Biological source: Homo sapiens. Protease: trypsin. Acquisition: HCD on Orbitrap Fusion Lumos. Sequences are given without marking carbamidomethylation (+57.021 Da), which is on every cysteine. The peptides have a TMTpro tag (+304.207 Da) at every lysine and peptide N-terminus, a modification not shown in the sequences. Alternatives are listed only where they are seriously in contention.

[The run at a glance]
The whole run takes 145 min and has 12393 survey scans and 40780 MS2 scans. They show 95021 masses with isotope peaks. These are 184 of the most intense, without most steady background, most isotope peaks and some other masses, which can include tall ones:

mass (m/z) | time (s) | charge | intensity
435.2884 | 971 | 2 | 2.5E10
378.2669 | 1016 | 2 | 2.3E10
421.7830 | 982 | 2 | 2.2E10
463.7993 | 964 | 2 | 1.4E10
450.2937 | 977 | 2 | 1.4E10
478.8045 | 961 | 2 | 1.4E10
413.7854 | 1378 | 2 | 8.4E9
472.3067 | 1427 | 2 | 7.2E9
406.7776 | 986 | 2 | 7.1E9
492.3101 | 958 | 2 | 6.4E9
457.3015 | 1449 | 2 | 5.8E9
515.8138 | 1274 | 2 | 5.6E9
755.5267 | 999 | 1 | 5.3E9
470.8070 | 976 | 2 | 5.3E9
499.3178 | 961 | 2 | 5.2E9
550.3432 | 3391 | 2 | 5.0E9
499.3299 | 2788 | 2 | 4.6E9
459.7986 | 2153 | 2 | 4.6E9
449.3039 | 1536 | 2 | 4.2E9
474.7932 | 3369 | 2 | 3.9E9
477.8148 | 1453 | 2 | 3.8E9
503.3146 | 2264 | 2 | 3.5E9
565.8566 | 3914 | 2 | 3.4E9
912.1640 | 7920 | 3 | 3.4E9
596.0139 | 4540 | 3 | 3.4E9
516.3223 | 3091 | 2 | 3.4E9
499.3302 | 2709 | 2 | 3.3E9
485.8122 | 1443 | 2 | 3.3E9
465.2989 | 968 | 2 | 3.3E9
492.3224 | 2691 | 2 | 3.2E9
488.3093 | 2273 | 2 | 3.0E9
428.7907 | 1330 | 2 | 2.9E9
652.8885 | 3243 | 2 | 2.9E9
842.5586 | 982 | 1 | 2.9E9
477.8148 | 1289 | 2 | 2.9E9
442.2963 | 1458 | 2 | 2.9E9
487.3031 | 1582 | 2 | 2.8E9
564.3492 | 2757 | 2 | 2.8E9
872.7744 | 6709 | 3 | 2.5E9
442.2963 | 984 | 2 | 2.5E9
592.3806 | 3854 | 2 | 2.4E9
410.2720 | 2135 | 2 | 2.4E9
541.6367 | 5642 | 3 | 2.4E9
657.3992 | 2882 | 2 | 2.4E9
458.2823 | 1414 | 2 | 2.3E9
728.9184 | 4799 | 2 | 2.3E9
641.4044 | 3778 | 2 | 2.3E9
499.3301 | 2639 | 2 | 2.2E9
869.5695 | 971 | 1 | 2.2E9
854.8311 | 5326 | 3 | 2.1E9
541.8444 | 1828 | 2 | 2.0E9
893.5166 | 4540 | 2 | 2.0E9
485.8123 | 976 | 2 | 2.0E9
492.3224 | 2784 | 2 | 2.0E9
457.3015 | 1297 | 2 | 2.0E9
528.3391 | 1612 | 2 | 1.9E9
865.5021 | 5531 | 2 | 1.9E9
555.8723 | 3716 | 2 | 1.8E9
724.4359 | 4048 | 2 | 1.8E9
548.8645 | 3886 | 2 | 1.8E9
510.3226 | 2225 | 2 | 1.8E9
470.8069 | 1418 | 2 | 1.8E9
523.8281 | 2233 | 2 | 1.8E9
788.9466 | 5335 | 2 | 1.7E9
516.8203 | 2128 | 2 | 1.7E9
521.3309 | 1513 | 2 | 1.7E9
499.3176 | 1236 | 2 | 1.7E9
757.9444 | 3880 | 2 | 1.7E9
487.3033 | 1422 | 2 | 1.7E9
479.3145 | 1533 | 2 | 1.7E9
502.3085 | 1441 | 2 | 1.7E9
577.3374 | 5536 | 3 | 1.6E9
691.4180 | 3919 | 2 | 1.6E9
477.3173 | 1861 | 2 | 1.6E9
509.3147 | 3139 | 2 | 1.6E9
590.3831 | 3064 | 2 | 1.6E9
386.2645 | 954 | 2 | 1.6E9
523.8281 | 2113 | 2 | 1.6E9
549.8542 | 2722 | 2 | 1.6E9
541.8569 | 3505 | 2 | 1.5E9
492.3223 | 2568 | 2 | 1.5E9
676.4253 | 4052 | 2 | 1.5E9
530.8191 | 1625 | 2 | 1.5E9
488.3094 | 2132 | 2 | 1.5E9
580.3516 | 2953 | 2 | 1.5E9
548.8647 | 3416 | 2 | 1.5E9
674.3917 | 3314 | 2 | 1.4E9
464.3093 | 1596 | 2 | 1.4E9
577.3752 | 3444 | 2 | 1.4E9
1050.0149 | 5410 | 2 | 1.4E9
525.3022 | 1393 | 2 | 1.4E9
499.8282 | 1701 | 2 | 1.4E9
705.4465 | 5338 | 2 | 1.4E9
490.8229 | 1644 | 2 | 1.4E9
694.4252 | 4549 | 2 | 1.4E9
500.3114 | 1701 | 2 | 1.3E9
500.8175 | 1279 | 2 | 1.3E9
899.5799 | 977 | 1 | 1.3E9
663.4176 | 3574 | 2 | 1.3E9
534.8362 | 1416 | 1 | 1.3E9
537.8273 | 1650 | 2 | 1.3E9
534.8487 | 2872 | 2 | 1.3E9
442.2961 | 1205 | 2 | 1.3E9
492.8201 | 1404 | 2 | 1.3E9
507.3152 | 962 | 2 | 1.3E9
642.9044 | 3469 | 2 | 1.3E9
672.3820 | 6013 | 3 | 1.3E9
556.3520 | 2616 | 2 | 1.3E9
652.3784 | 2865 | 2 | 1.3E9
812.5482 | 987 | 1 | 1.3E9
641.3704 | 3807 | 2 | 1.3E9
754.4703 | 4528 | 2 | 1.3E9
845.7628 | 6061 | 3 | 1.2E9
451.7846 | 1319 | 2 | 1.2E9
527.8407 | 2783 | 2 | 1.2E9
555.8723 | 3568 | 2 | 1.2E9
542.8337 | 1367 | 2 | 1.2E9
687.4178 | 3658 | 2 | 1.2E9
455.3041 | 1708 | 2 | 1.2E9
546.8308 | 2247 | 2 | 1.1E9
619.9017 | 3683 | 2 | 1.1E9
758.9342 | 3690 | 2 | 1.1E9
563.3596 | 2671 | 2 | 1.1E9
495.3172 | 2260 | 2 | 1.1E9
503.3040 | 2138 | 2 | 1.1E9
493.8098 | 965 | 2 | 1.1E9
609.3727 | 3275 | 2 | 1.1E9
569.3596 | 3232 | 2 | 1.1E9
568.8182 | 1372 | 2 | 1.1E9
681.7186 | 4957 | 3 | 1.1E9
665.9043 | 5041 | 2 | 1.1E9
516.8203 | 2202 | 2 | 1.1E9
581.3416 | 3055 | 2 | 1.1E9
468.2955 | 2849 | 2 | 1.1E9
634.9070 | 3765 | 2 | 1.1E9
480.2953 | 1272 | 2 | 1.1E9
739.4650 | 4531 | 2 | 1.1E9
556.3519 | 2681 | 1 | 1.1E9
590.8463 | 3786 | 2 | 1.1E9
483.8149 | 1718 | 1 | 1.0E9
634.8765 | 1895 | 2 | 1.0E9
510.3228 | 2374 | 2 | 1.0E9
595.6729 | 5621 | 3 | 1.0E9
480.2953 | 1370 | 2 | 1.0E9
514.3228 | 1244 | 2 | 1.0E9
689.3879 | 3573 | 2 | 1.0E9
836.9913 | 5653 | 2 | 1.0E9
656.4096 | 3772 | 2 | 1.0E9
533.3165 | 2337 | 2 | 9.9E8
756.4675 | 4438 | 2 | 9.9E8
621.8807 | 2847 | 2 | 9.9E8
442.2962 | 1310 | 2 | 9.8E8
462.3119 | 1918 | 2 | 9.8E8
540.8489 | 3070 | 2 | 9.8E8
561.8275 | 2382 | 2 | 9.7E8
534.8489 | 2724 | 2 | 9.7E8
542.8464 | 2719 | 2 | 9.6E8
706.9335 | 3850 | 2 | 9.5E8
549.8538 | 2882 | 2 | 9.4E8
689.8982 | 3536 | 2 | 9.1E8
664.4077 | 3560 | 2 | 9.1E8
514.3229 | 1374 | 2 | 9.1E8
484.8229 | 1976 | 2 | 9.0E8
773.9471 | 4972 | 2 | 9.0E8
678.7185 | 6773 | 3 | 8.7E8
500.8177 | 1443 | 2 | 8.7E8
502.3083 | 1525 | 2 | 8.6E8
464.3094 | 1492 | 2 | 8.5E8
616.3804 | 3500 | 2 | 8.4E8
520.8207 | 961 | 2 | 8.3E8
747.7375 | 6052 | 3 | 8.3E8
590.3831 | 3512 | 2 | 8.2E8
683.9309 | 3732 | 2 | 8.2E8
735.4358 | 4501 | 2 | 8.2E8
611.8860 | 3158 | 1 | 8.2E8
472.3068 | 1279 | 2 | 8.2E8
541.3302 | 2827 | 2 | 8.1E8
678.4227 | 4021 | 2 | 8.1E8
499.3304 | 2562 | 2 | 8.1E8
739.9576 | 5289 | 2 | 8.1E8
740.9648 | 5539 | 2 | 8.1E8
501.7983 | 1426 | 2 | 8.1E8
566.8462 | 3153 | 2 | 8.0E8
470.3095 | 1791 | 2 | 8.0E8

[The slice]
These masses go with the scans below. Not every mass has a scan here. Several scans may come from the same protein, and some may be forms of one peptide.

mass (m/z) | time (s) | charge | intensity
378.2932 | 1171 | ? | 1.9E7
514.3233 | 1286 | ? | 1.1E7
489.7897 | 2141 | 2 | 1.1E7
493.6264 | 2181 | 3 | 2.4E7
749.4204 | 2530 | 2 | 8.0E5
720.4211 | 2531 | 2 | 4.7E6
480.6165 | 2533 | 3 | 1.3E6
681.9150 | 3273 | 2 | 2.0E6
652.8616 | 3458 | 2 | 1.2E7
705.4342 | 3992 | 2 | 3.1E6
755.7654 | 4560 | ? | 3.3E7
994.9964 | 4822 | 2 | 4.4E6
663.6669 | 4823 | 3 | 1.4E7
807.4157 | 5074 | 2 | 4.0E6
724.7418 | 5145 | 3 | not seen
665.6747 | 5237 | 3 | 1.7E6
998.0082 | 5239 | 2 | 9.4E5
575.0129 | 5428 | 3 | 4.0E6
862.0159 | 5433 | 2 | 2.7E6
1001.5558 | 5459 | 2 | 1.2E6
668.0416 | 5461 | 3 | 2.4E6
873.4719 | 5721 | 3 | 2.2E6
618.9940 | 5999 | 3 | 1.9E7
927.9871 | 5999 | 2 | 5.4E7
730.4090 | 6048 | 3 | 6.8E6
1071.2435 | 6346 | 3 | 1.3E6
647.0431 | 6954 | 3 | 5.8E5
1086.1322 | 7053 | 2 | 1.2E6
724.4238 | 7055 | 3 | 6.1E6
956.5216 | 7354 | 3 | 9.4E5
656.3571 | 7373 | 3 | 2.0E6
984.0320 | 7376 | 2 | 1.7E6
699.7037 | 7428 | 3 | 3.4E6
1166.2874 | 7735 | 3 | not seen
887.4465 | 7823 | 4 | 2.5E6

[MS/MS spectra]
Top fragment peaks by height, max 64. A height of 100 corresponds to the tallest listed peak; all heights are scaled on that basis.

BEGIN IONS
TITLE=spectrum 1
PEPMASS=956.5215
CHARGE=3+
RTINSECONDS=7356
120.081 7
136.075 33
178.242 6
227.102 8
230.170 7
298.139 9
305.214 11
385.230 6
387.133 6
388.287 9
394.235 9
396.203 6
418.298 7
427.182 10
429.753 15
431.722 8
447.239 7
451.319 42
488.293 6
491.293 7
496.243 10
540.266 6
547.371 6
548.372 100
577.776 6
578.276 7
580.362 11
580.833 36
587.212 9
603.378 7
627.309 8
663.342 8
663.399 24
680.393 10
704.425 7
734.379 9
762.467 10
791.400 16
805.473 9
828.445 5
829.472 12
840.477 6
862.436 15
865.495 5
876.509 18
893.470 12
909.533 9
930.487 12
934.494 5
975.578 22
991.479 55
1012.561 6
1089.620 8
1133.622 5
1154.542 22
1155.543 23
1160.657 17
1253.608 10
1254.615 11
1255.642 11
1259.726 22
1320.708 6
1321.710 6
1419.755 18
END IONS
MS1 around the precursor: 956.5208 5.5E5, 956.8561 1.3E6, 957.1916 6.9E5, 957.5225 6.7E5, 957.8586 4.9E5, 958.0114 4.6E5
Proposed sequence: GQLTTAVNAVCPEAELFVDPK
Conf.: 99%
Protein: Probable ATP-dependent RNA helicase DHX37 (DHX37, Q8IY37)
Annotation:
120.08 imm F
298.14 internal PEA
305.21 whole tag
387.13 internal CPE
427.18 internal PEAE
451.32 y1
540.27 internal PEAEL
548.37 y2
603.38 b3
663.40 y3
704.43 b4
762.47 y4
805.47 b5
876.51 b6
909.53 y5
975.58 b7
1089.62 b8
1160.66 b9
1259.73 b10
1419.76 b11

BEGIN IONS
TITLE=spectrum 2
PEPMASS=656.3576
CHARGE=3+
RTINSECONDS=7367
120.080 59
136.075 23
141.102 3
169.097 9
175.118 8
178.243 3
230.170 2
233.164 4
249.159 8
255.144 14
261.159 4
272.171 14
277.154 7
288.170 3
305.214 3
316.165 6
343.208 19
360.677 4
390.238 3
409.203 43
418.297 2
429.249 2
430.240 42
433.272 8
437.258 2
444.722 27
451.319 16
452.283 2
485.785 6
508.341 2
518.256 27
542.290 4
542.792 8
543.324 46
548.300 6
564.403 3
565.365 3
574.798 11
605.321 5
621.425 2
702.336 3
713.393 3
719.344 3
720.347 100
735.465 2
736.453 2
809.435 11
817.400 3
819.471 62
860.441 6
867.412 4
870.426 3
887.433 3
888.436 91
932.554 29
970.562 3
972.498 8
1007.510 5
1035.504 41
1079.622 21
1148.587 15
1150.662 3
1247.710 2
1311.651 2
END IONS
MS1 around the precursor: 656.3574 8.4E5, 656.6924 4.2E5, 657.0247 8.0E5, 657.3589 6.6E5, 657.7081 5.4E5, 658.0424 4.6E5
Proposed sequence: QDGDPAFLYLLSAPR
Conf.: 99%
Protein: Sharpin (SHARPIN, Q9H0F6)
Annotation:
120.08 imm F
136.08 imm Y
141.10 internal PA-28
169.10 internal PA
175.12 y1
233.16 internal FL-28
249.16 internal LY-28
255.14 y2-17
261.16 internal FL
272.17 y2
277.15 internal LY
305.21 whole tag
316.17 internal PAF
343.21 y3
390.24 internal LYL
429.25 internal PAFL
430.24 y4
433.27 b1
543.32 y5
548.30 b2
605.32 b3
702.34 b4-18
720.35 b4
817.40 b5
819.47 y7
860.44 a6
870.43 b6-18
888.44 b6
932.55 y8
1007.51 a7
1035.50 b7
1079.62 y9
1148.59 b8
1150.66 y10
1247.71 y11
1311.65 b9

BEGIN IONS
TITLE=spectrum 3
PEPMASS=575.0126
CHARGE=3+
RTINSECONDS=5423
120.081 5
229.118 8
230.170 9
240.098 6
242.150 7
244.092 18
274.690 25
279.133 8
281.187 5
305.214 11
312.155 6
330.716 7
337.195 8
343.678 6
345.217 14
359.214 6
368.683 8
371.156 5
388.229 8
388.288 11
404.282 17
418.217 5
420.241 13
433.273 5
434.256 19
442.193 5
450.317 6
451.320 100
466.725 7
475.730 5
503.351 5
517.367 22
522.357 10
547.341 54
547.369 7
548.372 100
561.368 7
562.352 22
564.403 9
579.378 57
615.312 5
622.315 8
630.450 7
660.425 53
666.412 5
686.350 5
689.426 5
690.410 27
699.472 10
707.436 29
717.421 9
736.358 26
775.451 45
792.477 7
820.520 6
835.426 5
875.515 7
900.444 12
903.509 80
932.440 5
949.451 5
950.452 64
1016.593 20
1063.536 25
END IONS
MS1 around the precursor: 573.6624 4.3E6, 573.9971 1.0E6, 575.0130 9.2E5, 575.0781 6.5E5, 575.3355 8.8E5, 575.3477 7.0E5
Proposed sequence: ELLDQLQQK
Conf.: 99%
Protein: Dimethyladenosine transferase 2, mitochondrial (TFB2M, Q9H5Q4)
Annotation:
229.12 internal LD
242.15 internal QL
244.09 internal DQ
305.21 whole tag
434.26 b1
451.32 y1
547.34 b2
561.37 y2-18
562.35 y2-17
579.38 y2
660.43 b3
689.43 y3-18
690.41 y3-17
707.44 y3
775.45 b4
820.52 y4
875.52 a5
903.51 b5
1016.59 b6

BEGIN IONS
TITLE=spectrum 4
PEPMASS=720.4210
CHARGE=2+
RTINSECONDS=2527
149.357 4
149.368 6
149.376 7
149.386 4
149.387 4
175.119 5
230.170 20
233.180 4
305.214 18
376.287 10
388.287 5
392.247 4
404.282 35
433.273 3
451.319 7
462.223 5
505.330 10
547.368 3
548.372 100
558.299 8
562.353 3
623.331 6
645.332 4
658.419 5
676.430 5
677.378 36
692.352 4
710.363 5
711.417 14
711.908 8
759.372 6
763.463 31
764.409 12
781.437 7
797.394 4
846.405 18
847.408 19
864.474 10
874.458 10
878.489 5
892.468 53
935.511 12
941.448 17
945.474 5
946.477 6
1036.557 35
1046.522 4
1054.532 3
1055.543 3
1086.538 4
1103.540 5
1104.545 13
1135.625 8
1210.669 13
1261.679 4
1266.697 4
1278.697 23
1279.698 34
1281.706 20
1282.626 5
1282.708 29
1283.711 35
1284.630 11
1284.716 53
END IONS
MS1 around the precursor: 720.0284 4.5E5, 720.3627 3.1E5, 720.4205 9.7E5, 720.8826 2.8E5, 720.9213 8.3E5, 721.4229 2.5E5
Proposed sequence: VTGDSQPK
Conf.: 99%
Protein: Signal recognition particle subunit SRP72 (SRP72, O76094)
Annotation:
305.21 whole tag
376.29 a1
404.28 b1
451.32 y1
505.33 b2
548.37 y2
562.35 b3
658.42 y3-18
676.43 y3
677.38 b4
711.42 precursor-18^2+
711.91 precursor-17^2+
763.46 y4
764.41 b5
864.47 a6
874.46 b6-18
878.49 y5
892.47 b6
935.51 y6
1036.56 y7

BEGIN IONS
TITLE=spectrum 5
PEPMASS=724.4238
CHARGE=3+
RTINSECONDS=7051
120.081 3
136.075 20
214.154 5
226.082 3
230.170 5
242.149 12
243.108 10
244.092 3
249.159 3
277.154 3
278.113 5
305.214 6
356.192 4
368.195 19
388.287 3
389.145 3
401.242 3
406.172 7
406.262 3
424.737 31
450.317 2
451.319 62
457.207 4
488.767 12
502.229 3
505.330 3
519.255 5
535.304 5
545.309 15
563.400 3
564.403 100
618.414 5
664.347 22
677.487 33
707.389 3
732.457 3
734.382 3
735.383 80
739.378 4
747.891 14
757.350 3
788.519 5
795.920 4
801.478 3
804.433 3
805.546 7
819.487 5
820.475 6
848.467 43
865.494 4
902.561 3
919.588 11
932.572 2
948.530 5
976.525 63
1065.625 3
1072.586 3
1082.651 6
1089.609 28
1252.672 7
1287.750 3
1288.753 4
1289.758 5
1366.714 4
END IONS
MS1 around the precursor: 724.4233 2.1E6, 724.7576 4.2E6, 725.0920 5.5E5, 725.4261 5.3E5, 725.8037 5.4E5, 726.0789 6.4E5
Proposed sequence: TEEALQLYNQIIK
Conf.: 99%
Protein: Signal recognition particle subunit SRP72 (SRP72, O76094)
Annotation:
136.08 imm Y
214.15 internal LQ-28
242.15 internal LQ
243.11 internal NQ
249.16 internal LY-28
277.15 internal LY
278.11 internal YN
305.21 whole tag
356.19 internal NQI
406.17 internal YNQ
406.26 b1
451.32 y1
519.26 internal QLYN
535.30 b2
564.40 y2
664.35 b3
677.49 y3
707.39 a4
735.38 b4
788.52 y4-17
805.55 y4
820.48 a5
848.47 b5
902.56 y5-17
919.59 y5
948.53 a6
976.53 b6
1065.63 y6-17
1072.59 b7-17
1082.65 y6
1089.61 b7
1252.67 b8
1366.71 b9

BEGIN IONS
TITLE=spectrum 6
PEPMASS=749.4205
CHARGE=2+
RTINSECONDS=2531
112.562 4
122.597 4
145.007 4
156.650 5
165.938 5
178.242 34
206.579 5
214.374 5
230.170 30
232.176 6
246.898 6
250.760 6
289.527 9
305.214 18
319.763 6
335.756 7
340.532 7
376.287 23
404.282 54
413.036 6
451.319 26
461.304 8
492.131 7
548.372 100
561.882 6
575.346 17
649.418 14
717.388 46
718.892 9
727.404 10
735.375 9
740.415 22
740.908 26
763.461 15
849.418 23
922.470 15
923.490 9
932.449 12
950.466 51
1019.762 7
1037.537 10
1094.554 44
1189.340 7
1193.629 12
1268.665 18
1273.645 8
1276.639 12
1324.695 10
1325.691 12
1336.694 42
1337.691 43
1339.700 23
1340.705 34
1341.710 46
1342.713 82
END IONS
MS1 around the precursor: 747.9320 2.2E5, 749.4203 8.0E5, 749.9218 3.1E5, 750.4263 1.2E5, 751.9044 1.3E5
Proposed sequence: VGNCNTPK
Conf.: 99%
Protein: Acyl-CoA-binding domain-containing protein 6 (ACBD6, Q9BR61)
Annotation:
305.21 whole tag
376.29 a1
404.28 b1
451.32 y1
461.30 b2
548.37 y2
575.35 b3
649.42 y3
735.38 b4
740.42 precursor-18^2+
740.91 precursor-17^2+
763.46 y4
849.42 b5
922.47 a6
923.49 y5
932.45 b6-18
950.47 b6
1037.54 y6
1094.55 y7

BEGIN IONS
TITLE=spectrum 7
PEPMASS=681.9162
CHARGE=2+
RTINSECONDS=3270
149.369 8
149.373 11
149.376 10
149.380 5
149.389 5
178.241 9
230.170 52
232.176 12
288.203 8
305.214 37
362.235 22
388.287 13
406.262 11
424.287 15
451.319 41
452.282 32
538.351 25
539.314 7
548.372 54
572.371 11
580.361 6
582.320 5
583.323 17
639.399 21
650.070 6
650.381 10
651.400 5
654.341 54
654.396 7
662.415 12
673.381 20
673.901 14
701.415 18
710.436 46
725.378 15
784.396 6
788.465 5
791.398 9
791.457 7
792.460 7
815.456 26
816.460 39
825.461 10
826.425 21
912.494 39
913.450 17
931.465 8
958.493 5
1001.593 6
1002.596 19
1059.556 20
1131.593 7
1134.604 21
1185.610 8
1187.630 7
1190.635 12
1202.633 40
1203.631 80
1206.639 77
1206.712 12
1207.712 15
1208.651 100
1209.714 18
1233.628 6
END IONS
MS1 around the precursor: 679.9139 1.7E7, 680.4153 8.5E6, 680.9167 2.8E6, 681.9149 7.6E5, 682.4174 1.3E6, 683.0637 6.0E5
Proposed sequence: GPLENPK
Conf.: 99%
Protein: Dimethyladenosine transferase 2, mitochondrial (TFB2M, Q9H5Q4)
Annotation:
305.21 whole tag
362.24 b1
451.32 y1
548.37 y2
572.37 b3
662.42 y3
701.42 b4
791.46 y4
815.46 b5
1001.59 y6
Apparently also in the isolation window: FSDATSK [z=2] - y2 538.35, b2 539.31, y3 639.40, b3 654.34, y4 710.44, b4 725.38, y5 825.46, b5 826.43, y6 912.49

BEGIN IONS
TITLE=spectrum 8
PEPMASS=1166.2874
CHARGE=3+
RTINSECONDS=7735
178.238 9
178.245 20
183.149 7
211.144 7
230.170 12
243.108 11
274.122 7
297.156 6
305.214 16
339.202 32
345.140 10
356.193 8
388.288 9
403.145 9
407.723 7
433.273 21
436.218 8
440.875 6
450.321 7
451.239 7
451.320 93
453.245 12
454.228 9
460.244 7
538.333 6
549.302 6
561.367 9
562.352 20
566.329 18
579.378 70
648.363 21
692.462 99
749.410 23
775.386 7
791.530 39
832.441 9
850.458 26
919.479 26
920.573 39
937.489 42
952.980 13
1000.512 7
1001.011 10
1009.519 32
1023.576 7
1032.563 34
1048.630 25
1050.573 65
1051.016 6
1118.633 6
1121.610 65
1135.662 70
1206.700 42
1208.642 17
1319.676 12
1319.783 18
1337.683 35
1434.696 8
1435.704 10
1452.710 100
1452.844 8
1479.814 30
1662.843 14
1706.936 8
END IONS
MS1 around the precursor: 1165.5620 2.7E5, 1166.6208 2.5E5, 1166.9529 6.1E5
Proposed sequence: QSQTTSIASEDPLQNLCLASQEVLQK
Conf.: 99%
Protein: tRNA-uridine aminocarboxypropyltransferase 1 (DTWD1, Q8N5C7)
Annotation:
183.15 internal PL-28
211.14 internal PL
243.11 internal QN
274.12 internal LC
305.21 whole tag
339.20 internal PLQ
345.14 internal SQE
356.19 internal LQN
403.15 internal ASED
433.27 b1
451.32 y1
453.25 internal PLQN
454.23 internal DPLQ
561.37 y2-18
562.35 y2-17
566.33 internal PLQNL
579.38 y2
648.36 b3
692.46 y3
749.41 b4
791.53 y4
832.44 b5-18
850.46 b5
919.48 b6-18
920.57 y5
937.49 b6
1032.56 b7-18
1048.63 y6
1050.57 b7
1118.63 y7-17
1121.61 b8
1135.66 y7
1206.70 y8
1208.64 b9
1319.68 b10-18
1319.78 y9
1337.68 b10
1434.70 b11-18
1435.70 b11-18 M+1
1452.71 b11
1479.81 y10
1662.84 b13
1706.94 y12

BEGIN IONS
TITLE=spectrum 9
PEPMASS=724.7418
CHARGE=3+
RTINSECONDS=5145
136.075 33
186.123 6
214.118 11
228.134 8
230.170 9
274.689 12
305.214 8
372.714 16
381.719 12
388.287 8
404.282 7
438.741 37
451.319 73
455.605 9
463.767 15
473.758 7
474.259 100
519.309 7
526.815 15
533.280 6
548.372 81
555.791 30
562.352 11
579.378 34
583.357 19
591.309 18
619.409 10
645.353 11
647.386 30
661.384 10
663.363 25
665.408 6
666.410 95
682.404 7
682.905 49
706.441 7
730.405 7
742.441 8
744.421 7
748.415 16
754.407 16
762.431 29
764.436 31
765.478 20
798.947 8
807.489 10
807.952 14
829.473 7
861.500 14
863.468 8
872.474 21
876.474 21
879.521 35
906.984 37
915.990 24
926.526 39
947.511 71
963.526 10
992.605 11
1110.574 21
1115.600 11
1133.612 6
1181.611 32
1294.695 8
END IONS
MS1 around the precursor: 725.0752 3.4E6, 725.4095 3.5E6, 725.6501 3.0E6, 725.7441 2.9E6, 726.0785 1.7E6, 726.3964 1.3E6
Proposed sequence: QIDSINGTLPSYQK
Conf.: 99%
Protein: Intersectin-2 (ITSN2, Q9NZM3)
Annotation:
136.08 imm Y
305.21 whole tag
451.32 y1
463.77 y5^2+
562.35 y2-17
579.38 y2
661.38 b3
730.41 b4-18
742.44 y3
748.42 b4
829.47 y4
861.50 b5
926.53 y5
1115.60 b8-18
1133.61 b8
1294.70 y9-17
Apparently also in the isolation window: VDGSVNAYAINVSQK [z=3] - b2 519.31, b4 663.36, y3 666.41, b5 762.43, y4 765.48, b6 876.47, y5 879.52, b7 947.51, y6 992.61, b8 1110.57, b9 1181.61

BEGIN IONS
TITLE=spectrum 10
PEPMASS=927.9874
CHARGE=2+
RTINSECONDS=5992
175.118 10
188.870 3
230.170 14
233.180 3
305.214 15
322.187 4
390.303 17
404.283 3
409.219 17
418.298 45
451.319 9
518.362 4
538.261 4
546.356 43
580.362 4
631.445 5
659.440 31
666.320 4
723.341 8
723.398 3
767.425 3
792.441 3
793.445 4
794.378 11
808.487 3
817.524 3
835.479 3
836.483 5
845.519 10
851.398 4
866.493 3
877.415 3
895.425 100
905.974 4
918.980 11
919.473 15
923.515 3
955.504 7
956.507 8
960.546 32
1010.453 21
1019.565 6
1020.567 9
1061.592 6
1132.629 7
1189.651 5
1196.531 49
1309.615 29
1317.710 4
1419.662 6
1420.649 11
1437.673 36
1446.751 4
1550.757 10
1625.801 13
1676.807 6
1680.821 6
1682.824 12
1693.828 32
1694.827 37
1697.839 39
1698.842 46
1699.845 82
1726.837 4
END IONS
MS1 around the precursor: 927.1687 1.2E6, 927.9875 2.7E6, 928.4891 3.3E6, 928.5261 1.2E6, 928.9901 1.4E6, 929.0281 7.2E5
Proposed sequence: LQIWDTAGQESFR
Conf.: 99%
Protein: Ras-related protein Rab-2A (RAB2A, P61019) (or a close relative)
Annotation:
175.12 y1
305.21 whole tag
322.19 y2
390.30 a1
409.22 y3
418.30 b1
518.36 a2
538.26 y4
546.36 b2
631.45 a3
659.44 b3
666.32 y5
723.34 y6
794.38 y7
817.52 a4
845.52 b4
877.42 y8-18
895.43 y8
918.98 precursor-18^2+
919.47 precursor-17^2+
960.55 b5
1010.45 y9
1061.59 b6
1132.63 b7
1189.65 b8
1196.53 y10
1309.62 y11
1317.71 b9
1419.66 y12-18
1420.65 y12-17
1437.67 y12
1446.75 b10

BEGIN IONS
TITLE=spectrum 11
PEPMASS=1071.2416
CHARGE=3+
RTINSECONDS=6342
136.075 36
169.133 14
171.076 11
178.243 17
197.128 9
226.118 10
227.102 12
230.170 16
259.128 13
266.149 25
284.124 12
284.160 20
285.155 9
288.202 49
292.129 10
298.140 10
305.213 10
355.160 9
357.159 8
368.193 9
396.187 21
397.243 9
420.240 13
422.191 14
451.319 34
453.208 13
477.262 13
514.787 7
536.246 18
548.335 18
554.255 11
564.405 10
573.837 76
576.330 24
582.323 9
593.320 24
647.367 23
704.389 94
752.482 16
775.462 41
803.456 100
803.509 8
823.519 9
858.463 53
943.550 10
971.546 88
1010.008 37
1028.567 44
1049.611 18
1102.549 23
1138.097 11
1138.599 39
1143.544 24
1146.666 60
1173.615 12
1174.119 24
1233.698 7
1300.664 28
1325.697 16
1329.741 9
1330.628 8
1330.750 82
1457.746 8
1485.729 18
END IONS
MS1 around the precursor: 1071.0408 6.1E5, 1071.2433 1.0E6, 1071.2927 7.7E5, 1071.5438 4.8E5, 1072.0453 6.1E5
Proposed sequence: SNSPPALGPEACPVSLPSPPEASTLK
Conf.: 99%
Protein: Sharpin (SHARPIN, Q9H0F6)
Annotation:
266.15 internal PPA
284.12 internal GPE
284.16 internal PVS
298.14 internal PEA
305.21 whole tag
355.16 internal GPEA
357.16 internal CPV
396.19 internal NSPP
397.24 internal PVSL
451.32 y1
564.41 y2
573.84 y8^2+
593.32 b3
752.48 y4
823.52 y5
858.46 b6
943.55 a7
971.55 b7
1028.57 b8
1049.61 y7
1146.67 y8
1233.70 y9
1325.70 b11
1330.75 y10
1485.73 b12

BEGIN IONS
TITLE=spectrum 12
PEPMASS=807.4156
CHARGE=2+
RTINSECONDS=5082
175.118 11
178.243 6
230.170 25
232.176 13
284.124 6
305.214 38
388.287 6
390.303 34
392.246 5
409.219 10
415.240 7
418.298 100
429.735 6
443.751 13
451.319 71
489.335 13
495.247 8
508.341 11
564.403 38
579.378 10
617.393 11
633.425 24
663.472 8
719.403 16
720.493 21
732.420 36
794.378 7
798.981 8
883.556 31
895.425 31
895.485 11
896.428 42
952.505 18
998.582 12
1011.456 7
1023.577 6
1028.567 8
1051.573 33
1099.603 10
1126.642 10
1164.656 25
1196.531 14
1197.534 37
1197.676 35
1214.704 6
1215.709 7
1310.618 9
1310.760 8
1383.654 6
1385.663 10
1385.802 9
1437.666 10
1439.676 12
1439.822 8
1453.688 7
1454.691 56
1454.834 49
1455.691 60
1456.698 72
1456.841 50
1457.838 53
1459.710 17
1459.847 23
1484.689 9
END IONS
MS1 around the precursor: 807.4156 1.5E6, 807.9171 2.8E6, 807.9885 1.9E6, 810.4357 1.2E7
Relative to scan 10, the neutral mass is about 241.14 Da lighter. Shared peaks include that scan's b1, y1, y3, y7, y8 and y10. Moved by the same mass: scan 10's b5 to 719.40 (b3 here).
Proposed sequence: IWDTAGQESFR
Conf.: 99%
Protein: Ras-related protein Rab-2A (RAB2A, P61019) (or a close relative)
Annotation:
175.12 y1
305.21 whole tag
390.30 a1
409.22 y3
418.30 b1
719.40 b3
794.38 y7
895.43 y8
1196.53 y10

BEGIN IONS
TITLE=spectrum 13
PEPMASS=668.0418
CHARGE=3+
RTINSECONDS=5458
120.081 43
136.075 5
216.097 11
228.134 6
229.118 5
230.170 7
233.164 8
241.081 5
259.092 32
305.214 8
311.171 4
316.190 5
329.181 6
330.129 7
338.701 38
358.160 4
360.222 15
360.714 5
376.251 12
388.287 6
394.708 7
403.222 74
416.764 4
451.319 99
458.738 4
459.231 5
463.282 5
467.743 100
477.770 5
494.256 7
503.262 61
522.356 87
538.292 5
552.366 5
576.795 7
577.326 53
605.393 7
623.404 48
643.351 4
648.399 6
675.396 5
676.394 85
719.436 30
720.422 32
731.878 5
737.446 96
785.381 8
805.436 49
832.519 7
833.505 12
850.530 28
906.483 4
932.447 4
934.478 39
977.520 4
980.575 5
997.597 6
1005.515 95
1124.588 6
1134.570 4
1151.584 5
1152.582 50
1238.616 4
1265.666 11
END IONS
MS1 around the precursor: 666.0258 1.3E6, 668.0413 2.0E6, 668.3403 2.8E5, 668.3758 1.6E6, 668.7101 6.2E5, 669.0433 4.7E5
Proposed sequence: ASNVEEAFINTAK
Conf.: 99%
Protein: Ras-related protein Rab-2A (RAB2A, P61019)
Annotation:
120.08 imm F
216.10 internal NT
228.13 internal IN
229.12 internal VE
241.08 internal EE-18
259.09 internal EE
305.21 whole tag
311.17 internal INT-18
329.18 internal INT
330.13 internal EEA
358.16 internal VEE
360.22 y4-18^2+
360.71 y4-17^2+
376.25 b1
416.76 y5-18^2+
451.32 y1
463.28 b2
522.36 y2
577.33 b3
605.39 y3-18
623.40 y3
648.40 a4
676.39 b4
719.44 y4-18
720.42 y4-17
737.45 y4
805.44 b5
832.52 y5-18
833.51 y5-17
850.53 y5
906.48 a6
934.48 b6
977.52 a7
980.58 y6-17
997.60 y6
1005.52 b7
1124.59 a8
1134.57 b8-18
1152.58 b8
1265.67 b9

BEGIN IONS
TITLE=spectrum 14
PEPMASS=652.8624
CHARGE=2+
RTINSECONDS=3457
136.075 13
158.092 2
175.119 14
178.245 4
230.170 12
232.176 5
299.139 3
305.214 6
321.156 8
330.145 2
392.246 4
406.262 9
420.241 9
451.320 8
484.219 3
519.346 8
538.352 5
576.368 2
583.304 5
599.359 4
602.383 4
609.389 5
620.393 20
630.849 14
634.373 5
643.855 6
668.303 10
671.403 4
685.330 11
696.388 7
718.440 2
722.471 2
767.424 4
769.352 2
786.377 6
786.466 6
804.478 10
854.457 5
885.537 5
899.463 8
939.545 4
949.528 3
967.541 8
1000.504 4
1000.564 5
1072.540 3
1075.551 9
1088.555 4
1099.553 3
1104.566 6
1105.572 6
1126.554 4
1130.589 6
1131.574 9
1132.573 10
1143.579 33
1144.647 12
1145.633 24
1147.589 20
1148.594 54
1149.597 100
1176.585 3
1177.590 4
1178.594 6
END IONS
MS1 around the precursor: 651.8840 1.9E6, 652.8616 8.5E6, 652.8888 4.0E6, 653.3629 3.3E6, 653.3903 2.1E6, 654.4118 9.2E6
Proposed sequence: TLTPSYYR
Conf.: 99%
Protein: Ras-related protein Rab-18 (RAB18, Q9NP72)
Annotation:
136.08 imm Y
158.09 y1-17
175.12 y1
305.21 whole tag
321.16 y2-17
406.26 b1
484.22 y3-17
519.35 b2
602.38 b3-18
620.39 b3
643.86 precursor-18^2+
668.30 y5-17
685.33 y5
769.35 y6-17
786.38 y6
786.47 b5-18
804.48 b5
899.46 y7
939.55 a6
949.53 b6-18
967.54 b6

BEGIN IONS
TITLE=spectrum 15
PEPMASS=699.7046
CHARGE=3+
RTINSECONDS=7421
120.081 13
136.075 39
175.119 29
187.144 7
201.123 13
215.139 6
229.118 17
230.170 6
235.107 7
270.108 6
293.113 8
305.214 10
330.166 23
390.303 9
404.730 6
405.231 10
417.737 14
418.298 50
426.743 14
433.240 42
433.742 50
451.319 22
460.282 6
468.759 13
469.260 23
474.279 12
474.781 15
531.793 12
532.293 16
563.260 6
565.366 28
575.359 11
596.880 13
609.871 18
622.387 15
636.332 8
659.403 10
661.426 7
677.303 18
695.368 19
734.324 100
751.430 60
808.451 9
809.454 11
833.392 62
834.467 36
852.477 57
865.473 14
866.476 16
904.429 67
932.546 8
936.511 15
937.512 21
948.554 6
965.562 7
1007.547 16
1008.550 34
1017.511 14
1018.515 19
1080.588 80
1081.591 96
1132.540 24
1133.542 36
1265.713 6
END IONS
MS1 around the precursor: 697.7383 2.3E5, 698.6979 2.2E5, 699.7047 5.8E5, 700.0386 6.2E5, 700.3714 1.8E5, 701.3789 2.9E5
Proposed sequence: IFGETIDIAVGNCLDR
Conf.: 99%
Protein: tRNA N6-adenosine threonylcarbamoyltransferase (OSGEP, Q9NPF4)
Annotation:
120.08 imm F
175.12 y1
187.14 internal TI-28
201.12 internal ID-28
215.14 internal TI
229.12 internal ID
305.21 whole tag
330.17 internal TID
390.30 a1
418.30 b1
563.26 y4
565.37 b2
622.39 b3
677.30 y5
734.32 y6
751.43 b4
833.39 y7
834.47 b5-18
852.48 b5
904.43 y8
965.56 b6
1017.51 y9
1080.59 b7
1081.59 b7 M+1
1132.54 y10

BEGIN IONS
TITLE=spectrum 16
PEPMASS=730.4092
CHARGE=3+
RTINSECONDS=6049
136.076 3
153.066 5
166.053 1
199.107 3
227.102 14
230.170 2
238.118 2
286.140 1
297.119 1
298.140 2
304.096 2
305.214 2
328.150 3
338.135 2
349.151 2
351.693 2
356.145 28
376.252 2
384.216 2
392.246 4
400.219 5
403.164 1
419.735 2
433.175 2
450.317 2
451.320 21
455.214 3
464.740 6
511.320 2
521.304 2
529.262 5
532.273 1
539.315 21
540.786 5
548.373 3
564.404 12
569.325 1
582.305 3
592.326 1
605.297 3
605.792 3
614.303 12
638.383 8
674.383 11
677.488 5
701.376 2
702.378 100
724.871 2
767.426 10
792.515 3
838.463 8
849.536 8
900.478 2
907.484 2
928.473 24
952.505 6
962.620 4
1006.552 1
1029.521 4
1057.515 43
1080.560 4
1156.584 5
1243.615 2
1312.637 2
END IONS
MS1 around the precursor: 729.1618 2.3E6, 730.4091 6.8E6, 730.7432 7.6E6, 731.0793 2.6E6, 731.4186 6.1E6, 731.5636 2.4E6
Proposed sequence: AYVEANQM[+15.9949]LGDLIK
Conf.: 99%
Protein: Pyruvate carboxylase, mitochondrial (PC, P11498)
Annotation:
136.08 imm Y
286.14 internal LGD
305.21 whole tag
376.25 b1
433.18 internal M[+15.9949]LGD
451.32 y1
511.32 a2
521.30 b2-18
539.32 b2
564.40 y2
638.38 b3
677.49 y3
767.43 b4
792.52 y4
838.46 b5
849.54 y5
907.48 y13^2+
952.51 b6
962.62 y6
1080.56 b7

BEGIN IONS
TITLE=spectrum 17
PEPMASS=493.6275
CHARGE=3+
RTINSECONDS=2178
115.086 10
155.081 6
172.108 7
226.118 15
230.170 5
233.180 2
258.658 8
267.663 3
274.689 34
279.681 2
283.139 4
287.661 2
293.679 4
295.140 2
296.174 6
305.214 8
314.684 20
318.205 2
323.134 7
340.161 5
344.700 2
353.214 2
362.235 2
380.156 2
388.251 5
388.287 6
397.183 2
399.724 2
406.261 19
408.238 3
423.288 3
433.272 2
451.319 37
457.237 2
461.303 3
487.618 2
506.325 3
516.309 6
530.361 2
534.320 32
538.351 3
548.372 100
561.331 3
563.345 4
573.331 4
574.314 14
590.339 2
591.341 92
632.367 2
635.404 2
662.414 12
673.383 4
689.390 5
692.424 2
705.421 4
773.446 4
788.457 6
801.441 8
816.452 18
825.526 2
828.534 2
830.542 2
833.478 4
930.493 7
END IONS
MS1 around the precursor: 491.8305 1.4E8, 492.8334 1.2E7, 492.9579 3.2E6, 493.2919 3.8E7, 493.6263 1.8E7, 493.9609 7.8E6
Proposed sequence: QQAGPGPSK picked at isotope +1
Conf.: 90%
Protein: Probable ATP-dependent RNA helicase DHX37 (DHX37, Q8IY37)
Annotation:
305.21 whole tag
318.21 y3^2+
433.27 b1
451.32 y1
487.62 precursor-17^3+
538.35 y2
561.33 b2
632.37 b3
635.40 y3
689.39 b4
692.42 y4

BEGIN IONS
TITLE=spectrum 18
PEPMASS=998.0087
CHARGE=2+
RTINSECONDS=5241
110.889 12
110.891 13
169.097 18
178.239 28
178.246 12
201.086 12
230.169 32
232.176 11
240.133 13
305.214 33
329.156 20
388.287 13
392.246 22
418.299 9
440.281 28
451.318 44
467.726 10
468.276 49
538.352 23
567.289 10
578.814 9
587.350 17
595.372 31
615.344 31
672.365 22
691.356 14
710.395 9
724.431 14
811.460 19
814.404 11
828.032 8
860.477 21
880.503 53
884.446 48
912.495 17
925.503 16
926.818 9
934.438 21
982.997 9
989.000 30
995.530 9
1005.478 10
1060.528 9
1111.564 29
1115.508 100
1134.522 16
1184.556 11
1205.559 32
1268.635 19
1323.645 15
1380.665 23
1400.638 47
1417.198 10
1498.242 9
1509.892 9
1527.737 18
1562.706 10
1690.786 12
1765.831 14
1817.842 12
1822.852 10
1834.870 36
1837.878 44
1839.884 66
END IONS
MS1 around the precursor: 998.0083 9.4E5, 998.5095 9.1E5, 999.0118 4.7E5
Proposed sequence: YFGPDGENSWSK
Conf.: 99%
Protein: Carbonic anhydrase 12 (CA12, O43570)
Annotation:
305.21 whole tag
440.28 a1
451.32 y1
468.28 b1
538.35 y2
587.35 a2
615.34 b2
672.37 b3
724.43 y3
811.46 y4
884.45 b5
925.50 y5
989.00 precursor-18^2+
1111.56 y7
1184.56 b8
1323.65 y9
1380.67 y10
1527.74 y11

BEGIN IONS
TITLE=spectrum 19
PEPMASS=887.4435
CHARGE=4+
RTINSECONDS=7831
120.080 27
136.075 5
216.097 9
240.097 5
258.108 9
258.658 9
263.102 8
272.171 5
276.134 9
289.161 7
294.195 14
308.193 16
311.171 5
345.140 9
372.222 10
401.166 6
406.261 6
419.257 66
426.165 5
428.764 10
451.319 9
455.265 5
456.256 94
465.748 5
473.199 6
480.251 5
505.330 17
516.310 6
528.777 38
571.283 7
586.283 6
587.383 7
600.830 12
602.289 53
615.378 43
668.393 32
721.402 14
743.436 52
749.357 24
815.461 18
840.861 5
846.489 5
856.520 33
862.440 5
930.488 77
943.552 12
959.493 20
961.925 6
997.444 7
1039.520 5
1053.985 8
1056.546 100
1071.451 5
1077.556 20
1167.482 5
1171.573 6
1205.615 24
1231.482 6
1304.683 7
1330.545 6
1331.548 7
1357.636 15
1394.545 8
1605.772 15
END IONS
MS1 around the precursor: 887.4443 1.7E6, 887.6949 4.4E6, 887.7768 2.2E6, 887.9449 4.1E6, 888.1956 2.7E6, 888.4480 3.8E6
Proposed sequence: NPVQISQEQLLALETALYCTHM[+15.9949]DDPSPR
Conf.: 90%
Protein: Carbonic anhydrase 12 (CA12, O43570)
Annotation:
136.08 imm Y
272.17 y2
345.14 internal SQE
419.26 b1
456.26 y4
473.20 internal SQEQ
516.31 b2
571.28 y5
587.38 a3
615.38 b3
743.44 b4
856.52 b5
943.55 b6
1071.45 y9
1167.48 y10-64
1231.48 y10
1330.55 y11-64
1331.55 y11-64 M+1
1394.55 y11
Apparently also in the isolation window: TVYFDFQVGEDPPLFPSENR [z=3] - y2 289.16, b2 505.33, y5 602.29, b3 668.39, y6 749.36, b4 815.46, y7 862.44, b5 930.49, y8 959.49, y9 1056.55, b6 1077.56, y10 1171.57, b7 1205.62, b8 1304.68, y12 1357.64, b11 1605.77

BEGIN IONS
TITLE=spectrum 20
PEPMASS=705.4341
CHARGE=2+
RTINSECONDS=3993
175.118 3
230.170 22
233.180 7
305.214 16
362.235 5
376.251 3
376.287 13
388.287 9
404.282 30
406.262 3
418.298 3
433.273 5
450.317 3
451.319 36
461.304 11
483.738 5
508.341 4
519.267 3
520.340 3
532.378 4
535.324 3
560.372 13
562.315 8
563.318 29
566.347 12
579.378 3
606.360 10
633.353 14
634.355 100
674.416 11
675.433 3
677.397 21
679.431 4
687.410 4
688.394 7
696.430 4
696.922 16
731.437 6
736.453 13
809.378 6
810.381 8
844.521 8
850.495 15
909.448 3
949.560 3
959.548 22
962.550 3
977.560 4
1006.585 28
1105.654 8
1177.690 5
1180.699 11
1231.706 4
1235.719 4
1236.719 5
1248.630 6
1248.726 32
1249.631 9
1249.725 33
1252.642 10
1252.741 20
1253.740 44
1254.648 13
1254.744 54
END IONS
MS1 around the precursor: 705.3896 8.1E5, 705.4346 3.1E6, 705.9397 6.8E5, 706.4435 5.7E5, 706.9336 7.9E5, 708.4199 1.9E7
Proposed sequence: VGVNGLDK
Conf.: 99%
Protein: Osteoclast-stimulating factor 1 (OSTF1, Q92882)
Annotation:
305.21 whole tag
376.29 a1
404.28 b1
451.32 y1
461.30 b2
532.38 a3
560.37 b3
566.35 y2
674.42 b4
679.43 y3
696.43 precursor-18^2+
696.92 precursor-17^2+
731.44 b5
736.45 y4
844.52 b6
850.50 y5
949.56 y6
959.55 b7
1006.59 y7

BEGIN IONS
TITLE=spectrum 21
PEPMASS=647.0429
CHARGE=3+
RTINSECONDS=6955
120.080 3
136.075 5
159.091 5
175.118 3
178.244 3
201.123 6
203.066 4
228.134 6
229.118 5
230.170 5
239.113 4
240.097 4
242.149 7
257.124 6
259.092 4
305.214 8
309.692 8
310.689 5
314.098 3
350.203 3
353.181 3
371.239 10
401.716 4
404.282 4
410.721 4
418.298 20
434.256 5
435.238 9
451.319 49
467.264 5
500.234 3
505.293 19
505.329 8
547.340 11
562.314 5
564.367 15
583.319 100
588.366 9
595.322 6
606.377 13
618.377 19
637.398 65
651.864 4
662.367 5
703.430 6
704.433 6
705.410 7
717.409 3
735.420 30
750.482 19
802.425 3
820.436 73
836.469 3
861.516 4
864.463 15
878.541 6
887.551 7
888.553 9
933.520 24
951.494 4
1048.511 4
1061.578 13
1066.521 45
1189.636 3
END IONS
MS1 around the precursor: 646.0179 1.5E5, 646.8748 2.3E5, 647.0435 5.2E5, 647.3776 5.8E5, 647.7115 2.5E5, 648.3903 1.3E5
Proposed sequence: EAISDLQQLWK
Conf.: 99%
Protein: Signal recognition particle subunit SRP72 (SRP72, O76094)
Annotation:
159.09 imm W
201.12 internal IS
203.07 internal SD
229.12 internal DL
242.15 internal LQ
257.12 internal QQ
305.21 whole tag
310.69 y2-17^2+
434.26 b1
451.32 y1
505.29 b2
618.38 b3
637.40 y2
705.41 b4
750.48 y3
802.43 b5-18
820.44 b5
861.52 y4-17
878.54 y4
933.52 b6
1061.58 b7
1189.64 b8

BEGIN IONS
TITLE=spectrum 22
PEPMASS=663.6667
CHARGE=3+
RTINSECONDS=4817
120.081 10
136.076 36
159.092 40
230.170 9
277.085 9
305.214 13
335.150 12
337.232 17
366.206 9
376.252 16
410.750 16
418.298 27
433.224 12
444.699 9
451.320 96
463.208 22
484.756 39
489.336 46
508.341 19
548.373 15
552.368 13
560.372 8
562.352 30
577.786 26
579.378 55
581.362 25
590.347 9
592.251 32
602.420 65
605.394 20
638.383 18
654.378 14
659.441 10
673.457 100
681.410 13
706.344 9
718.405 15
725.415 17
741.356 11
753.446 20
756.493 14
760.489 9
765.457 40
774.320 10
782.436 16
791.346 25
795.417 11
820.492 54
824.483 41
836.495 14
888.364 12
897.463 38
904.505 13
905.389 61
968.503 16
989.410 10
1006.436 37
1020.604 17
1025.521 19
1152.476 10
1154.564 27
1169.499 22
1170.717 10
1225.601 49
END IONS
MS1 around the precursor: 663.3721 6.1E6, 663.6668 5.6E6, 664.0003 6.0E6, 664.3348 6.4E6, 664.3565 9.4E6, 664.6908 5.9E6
Proposed sequence: ALLAM[+15.9949]YTNQAEQCR
Conf.: 99%
Protein: Signal recognition particle subunit SRP72 (SRP72, O76094)
Annotation:
136.08 imm Y
305.21 whole tag
335.15 y2
376.25 b1
463.21 y3
489.34 b2
592.25 y4
602.42 b3
673.46 b4
756.49 b5-64
774.32 y6-17
791.35 y6
820.49 b5
888.36 y7-17
905.39 y7
989.41 y8-17
1006.44 y8
1020.60 b7-64
1152.48 y9-17
1169.50 y9

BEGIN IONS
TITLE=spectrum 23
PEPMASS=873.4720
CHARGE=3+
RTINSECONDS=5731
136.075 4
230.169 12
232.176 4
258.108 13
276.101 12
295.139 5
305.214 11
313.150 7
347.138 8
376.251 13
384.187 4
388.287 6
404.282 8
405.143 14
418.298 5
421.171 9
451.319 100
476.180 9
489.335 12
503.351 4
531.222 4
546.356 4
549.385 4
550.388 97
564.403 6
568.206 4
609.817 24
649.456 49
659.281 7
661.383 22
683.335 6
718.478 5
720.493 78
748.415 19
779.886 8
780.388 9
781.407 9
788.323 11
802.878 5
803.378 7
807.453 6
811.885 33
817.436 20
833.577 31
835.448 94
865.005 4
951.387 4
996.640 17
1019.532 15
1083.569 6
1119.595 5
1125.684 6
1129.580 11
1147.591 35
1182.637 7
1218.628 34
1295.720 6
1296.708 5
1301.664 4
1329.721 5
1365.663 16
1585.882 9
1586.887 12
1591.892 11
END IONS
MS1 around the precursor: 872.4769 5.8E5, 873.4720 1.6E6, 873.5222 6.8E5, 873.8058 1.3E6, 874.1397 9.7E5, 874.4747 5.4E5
Proposed sequence: ALGDSSPSQAM[+15.9949]QEYIAVVK
Conf.: 99%
Protein: Acyl-CoA-binding domain-containing protein 6 (ACBD6, Q9BR61)
Annotation:
136.08 imm Y
258.11 internal QE
276.10 internal M[+15.9949]Q
295.14 internal PSQ-18
305.21 whole tag
313.15 internal PSQ
347.14 internal QAM[+15.9949]
376.25 b1
384.19 internal PSQA
405.14 internal M[+15.9949]QE
421.17 internal QEY
451.32 y1
476.18 internal AM[+15.9949]QE
489.34 b2
531.22 internal PSQAM[+15.9949]
546.36 b3
550.39 y2
568.21 internal M[+15.9949]QEY
649.46 y3
659.28 internal PSQAM[+15.9949]Q
661.38 b4
720.49 y4
748.42 b5
807.45 a6
817.44 b6-18
833.58 y5
835.45 b6
996.64 y6
1019.53 b8
1119.60 a9
1125.68 y7
1129.58 b9-18
1147.59 b9
1218.63 b10
1301.66 b11-64
1365.66 b11

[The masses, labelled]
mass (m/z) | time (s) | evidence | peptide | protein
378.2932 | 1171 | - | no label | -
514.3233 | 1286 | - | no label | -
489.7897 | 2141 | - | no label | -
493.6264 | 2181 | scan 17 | QQAGPGPSK picked at isotope +1 | DHX37
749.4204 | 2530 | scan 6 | VGNCNTPK | ACBD6
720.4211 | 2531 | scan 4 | VTGDSQPK | SRP72
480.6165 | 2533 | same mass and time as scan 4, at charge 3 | VTGDSQPK | SRP72
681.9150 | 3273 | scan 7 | GPLENPK | TFB2M
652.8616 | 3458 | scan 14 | TLTPSYYR | RAB18
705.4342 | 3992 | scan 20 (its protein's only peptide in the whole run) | VGVNGLDK | OSTF1 (rests on one peptide)
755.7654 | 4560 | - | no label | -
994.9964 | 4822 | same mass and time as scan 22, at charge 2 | ALLAM[+15.9949]YTNQAEQCR | SRP72
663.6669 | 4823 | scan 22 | ALLAM[+15.9949]YTNQAEQCR | SRP72
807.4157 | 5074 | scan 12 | IWDTAGQESFR | RAB2A (or a close relative)
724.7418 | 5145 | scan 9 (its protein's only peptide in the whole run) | QIDSINGTLPSYQK | ITSN2 (rests on one peptide)
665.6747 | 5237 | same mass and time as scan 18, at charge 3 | YFGPDGENSWSK | CA12
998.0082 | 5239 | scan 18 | YFGPDGENSWSK | CA12
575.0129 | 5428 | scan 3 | ELLDQLQQK | TFB2M
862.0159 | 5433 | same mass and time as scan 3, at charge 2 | ELLDQLQQK | TFB2M
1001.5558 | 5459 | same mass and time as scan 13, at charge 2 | ASNVEEAFINTAK | RAB2A
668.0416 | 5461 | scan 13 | ASNVEEAFINTAK | RAB2A
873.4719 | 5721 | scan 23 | ALGDSSPSQAM[+15.9949]QEYIAVVK | ACBD6
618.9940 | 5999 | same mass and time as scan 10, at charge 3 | LQIWDTAGQESFR | RAB2A (or a close relative)
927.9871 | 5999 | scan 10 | LQIWDTAGQESFR | RAB2A (or a close relative)
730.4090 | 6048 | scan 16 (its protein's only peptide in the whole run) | AYVEANQM[+15.9949]LGDLIK | PC (rests on one peptide)
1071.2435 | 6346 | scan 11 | SNSPPALGPEACPVSLPSPPEASTLK | SHARPIN
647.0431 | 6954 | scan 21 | EAISDLQQLWK | SRP72
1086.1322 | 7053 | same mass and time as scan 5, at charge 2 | TEEALQLYNQIIK | SRP72
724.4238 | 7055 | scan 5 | TEEALQLYNQIIK | SRP72
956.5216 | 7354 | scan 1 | GQLTTAVNAVCPEAELFVDPK | DHX37
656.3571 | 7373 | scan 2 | QDGDPAFLYLLSAPR | SHARPIN
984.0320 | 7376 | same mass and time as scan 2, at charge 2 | QDGDPAFLYLLSAPR | SHARPIN
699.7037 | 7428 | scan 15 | IFGETIDIAVGNCLDR | OSGEP
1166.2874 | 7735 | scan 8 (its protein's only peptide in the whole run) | QSQTTSIASEDPLQNLCLASQEVLQK | DTWD1 (rests on one peptide)
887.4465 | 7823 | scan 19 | NPVQISQEQLLALETALYCTHM[+15.9949]DDPSPR | CA12

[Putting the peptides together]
- Scans 1 and 17: 2 peptides of Probable ATP-dependent RNA helicase DHX37 (DHX37, Q8IY37). These scans cover residues 14-22 and 893-913 of its 1157 residues.
- Scans 2 and 11: 2 peptides of Sharpin (SHARPIN, Q9H0F6). These scans cover residues 129-154 and 290-304 of its 387 residues.
- Scans 3 and 7: 2 peptides of Dimethyladenosine transferase 2, mitochondrial (TFB2M, Q9H5Q4). These scans cover residues 278-284 and 287-295 of its 396 residues.
- Scans 4, 5, 21 and 22: 4 peptides of Signal recognition particle subunit SRP72 (SRP72, O76094). These scans cover residues 242-254, 311-324, 465-475 and 537-544 of its 671 residues.
- Scans 6 and 23: 2 peptides of Acyl-CoA-binding domain-containing protein 6 (ACBD6, Q9BR61). These scans cover residues 77-84 and 101-119 of its 282 residues.
- Scans 10, 12 and 13: 3 peptides of Ras-related protein Rab-2A (RAB2A, P61019). These scans cover residues 57-69 and 153-165 of its 212 residues. 2 of the peptides could also come from a close relative.
- Scans 18 and 19: 2 peptides of Carbonic anhydrase 12 (CA12, O43570). These scans cover residues 34-45 and 241-268 of its 354 residues.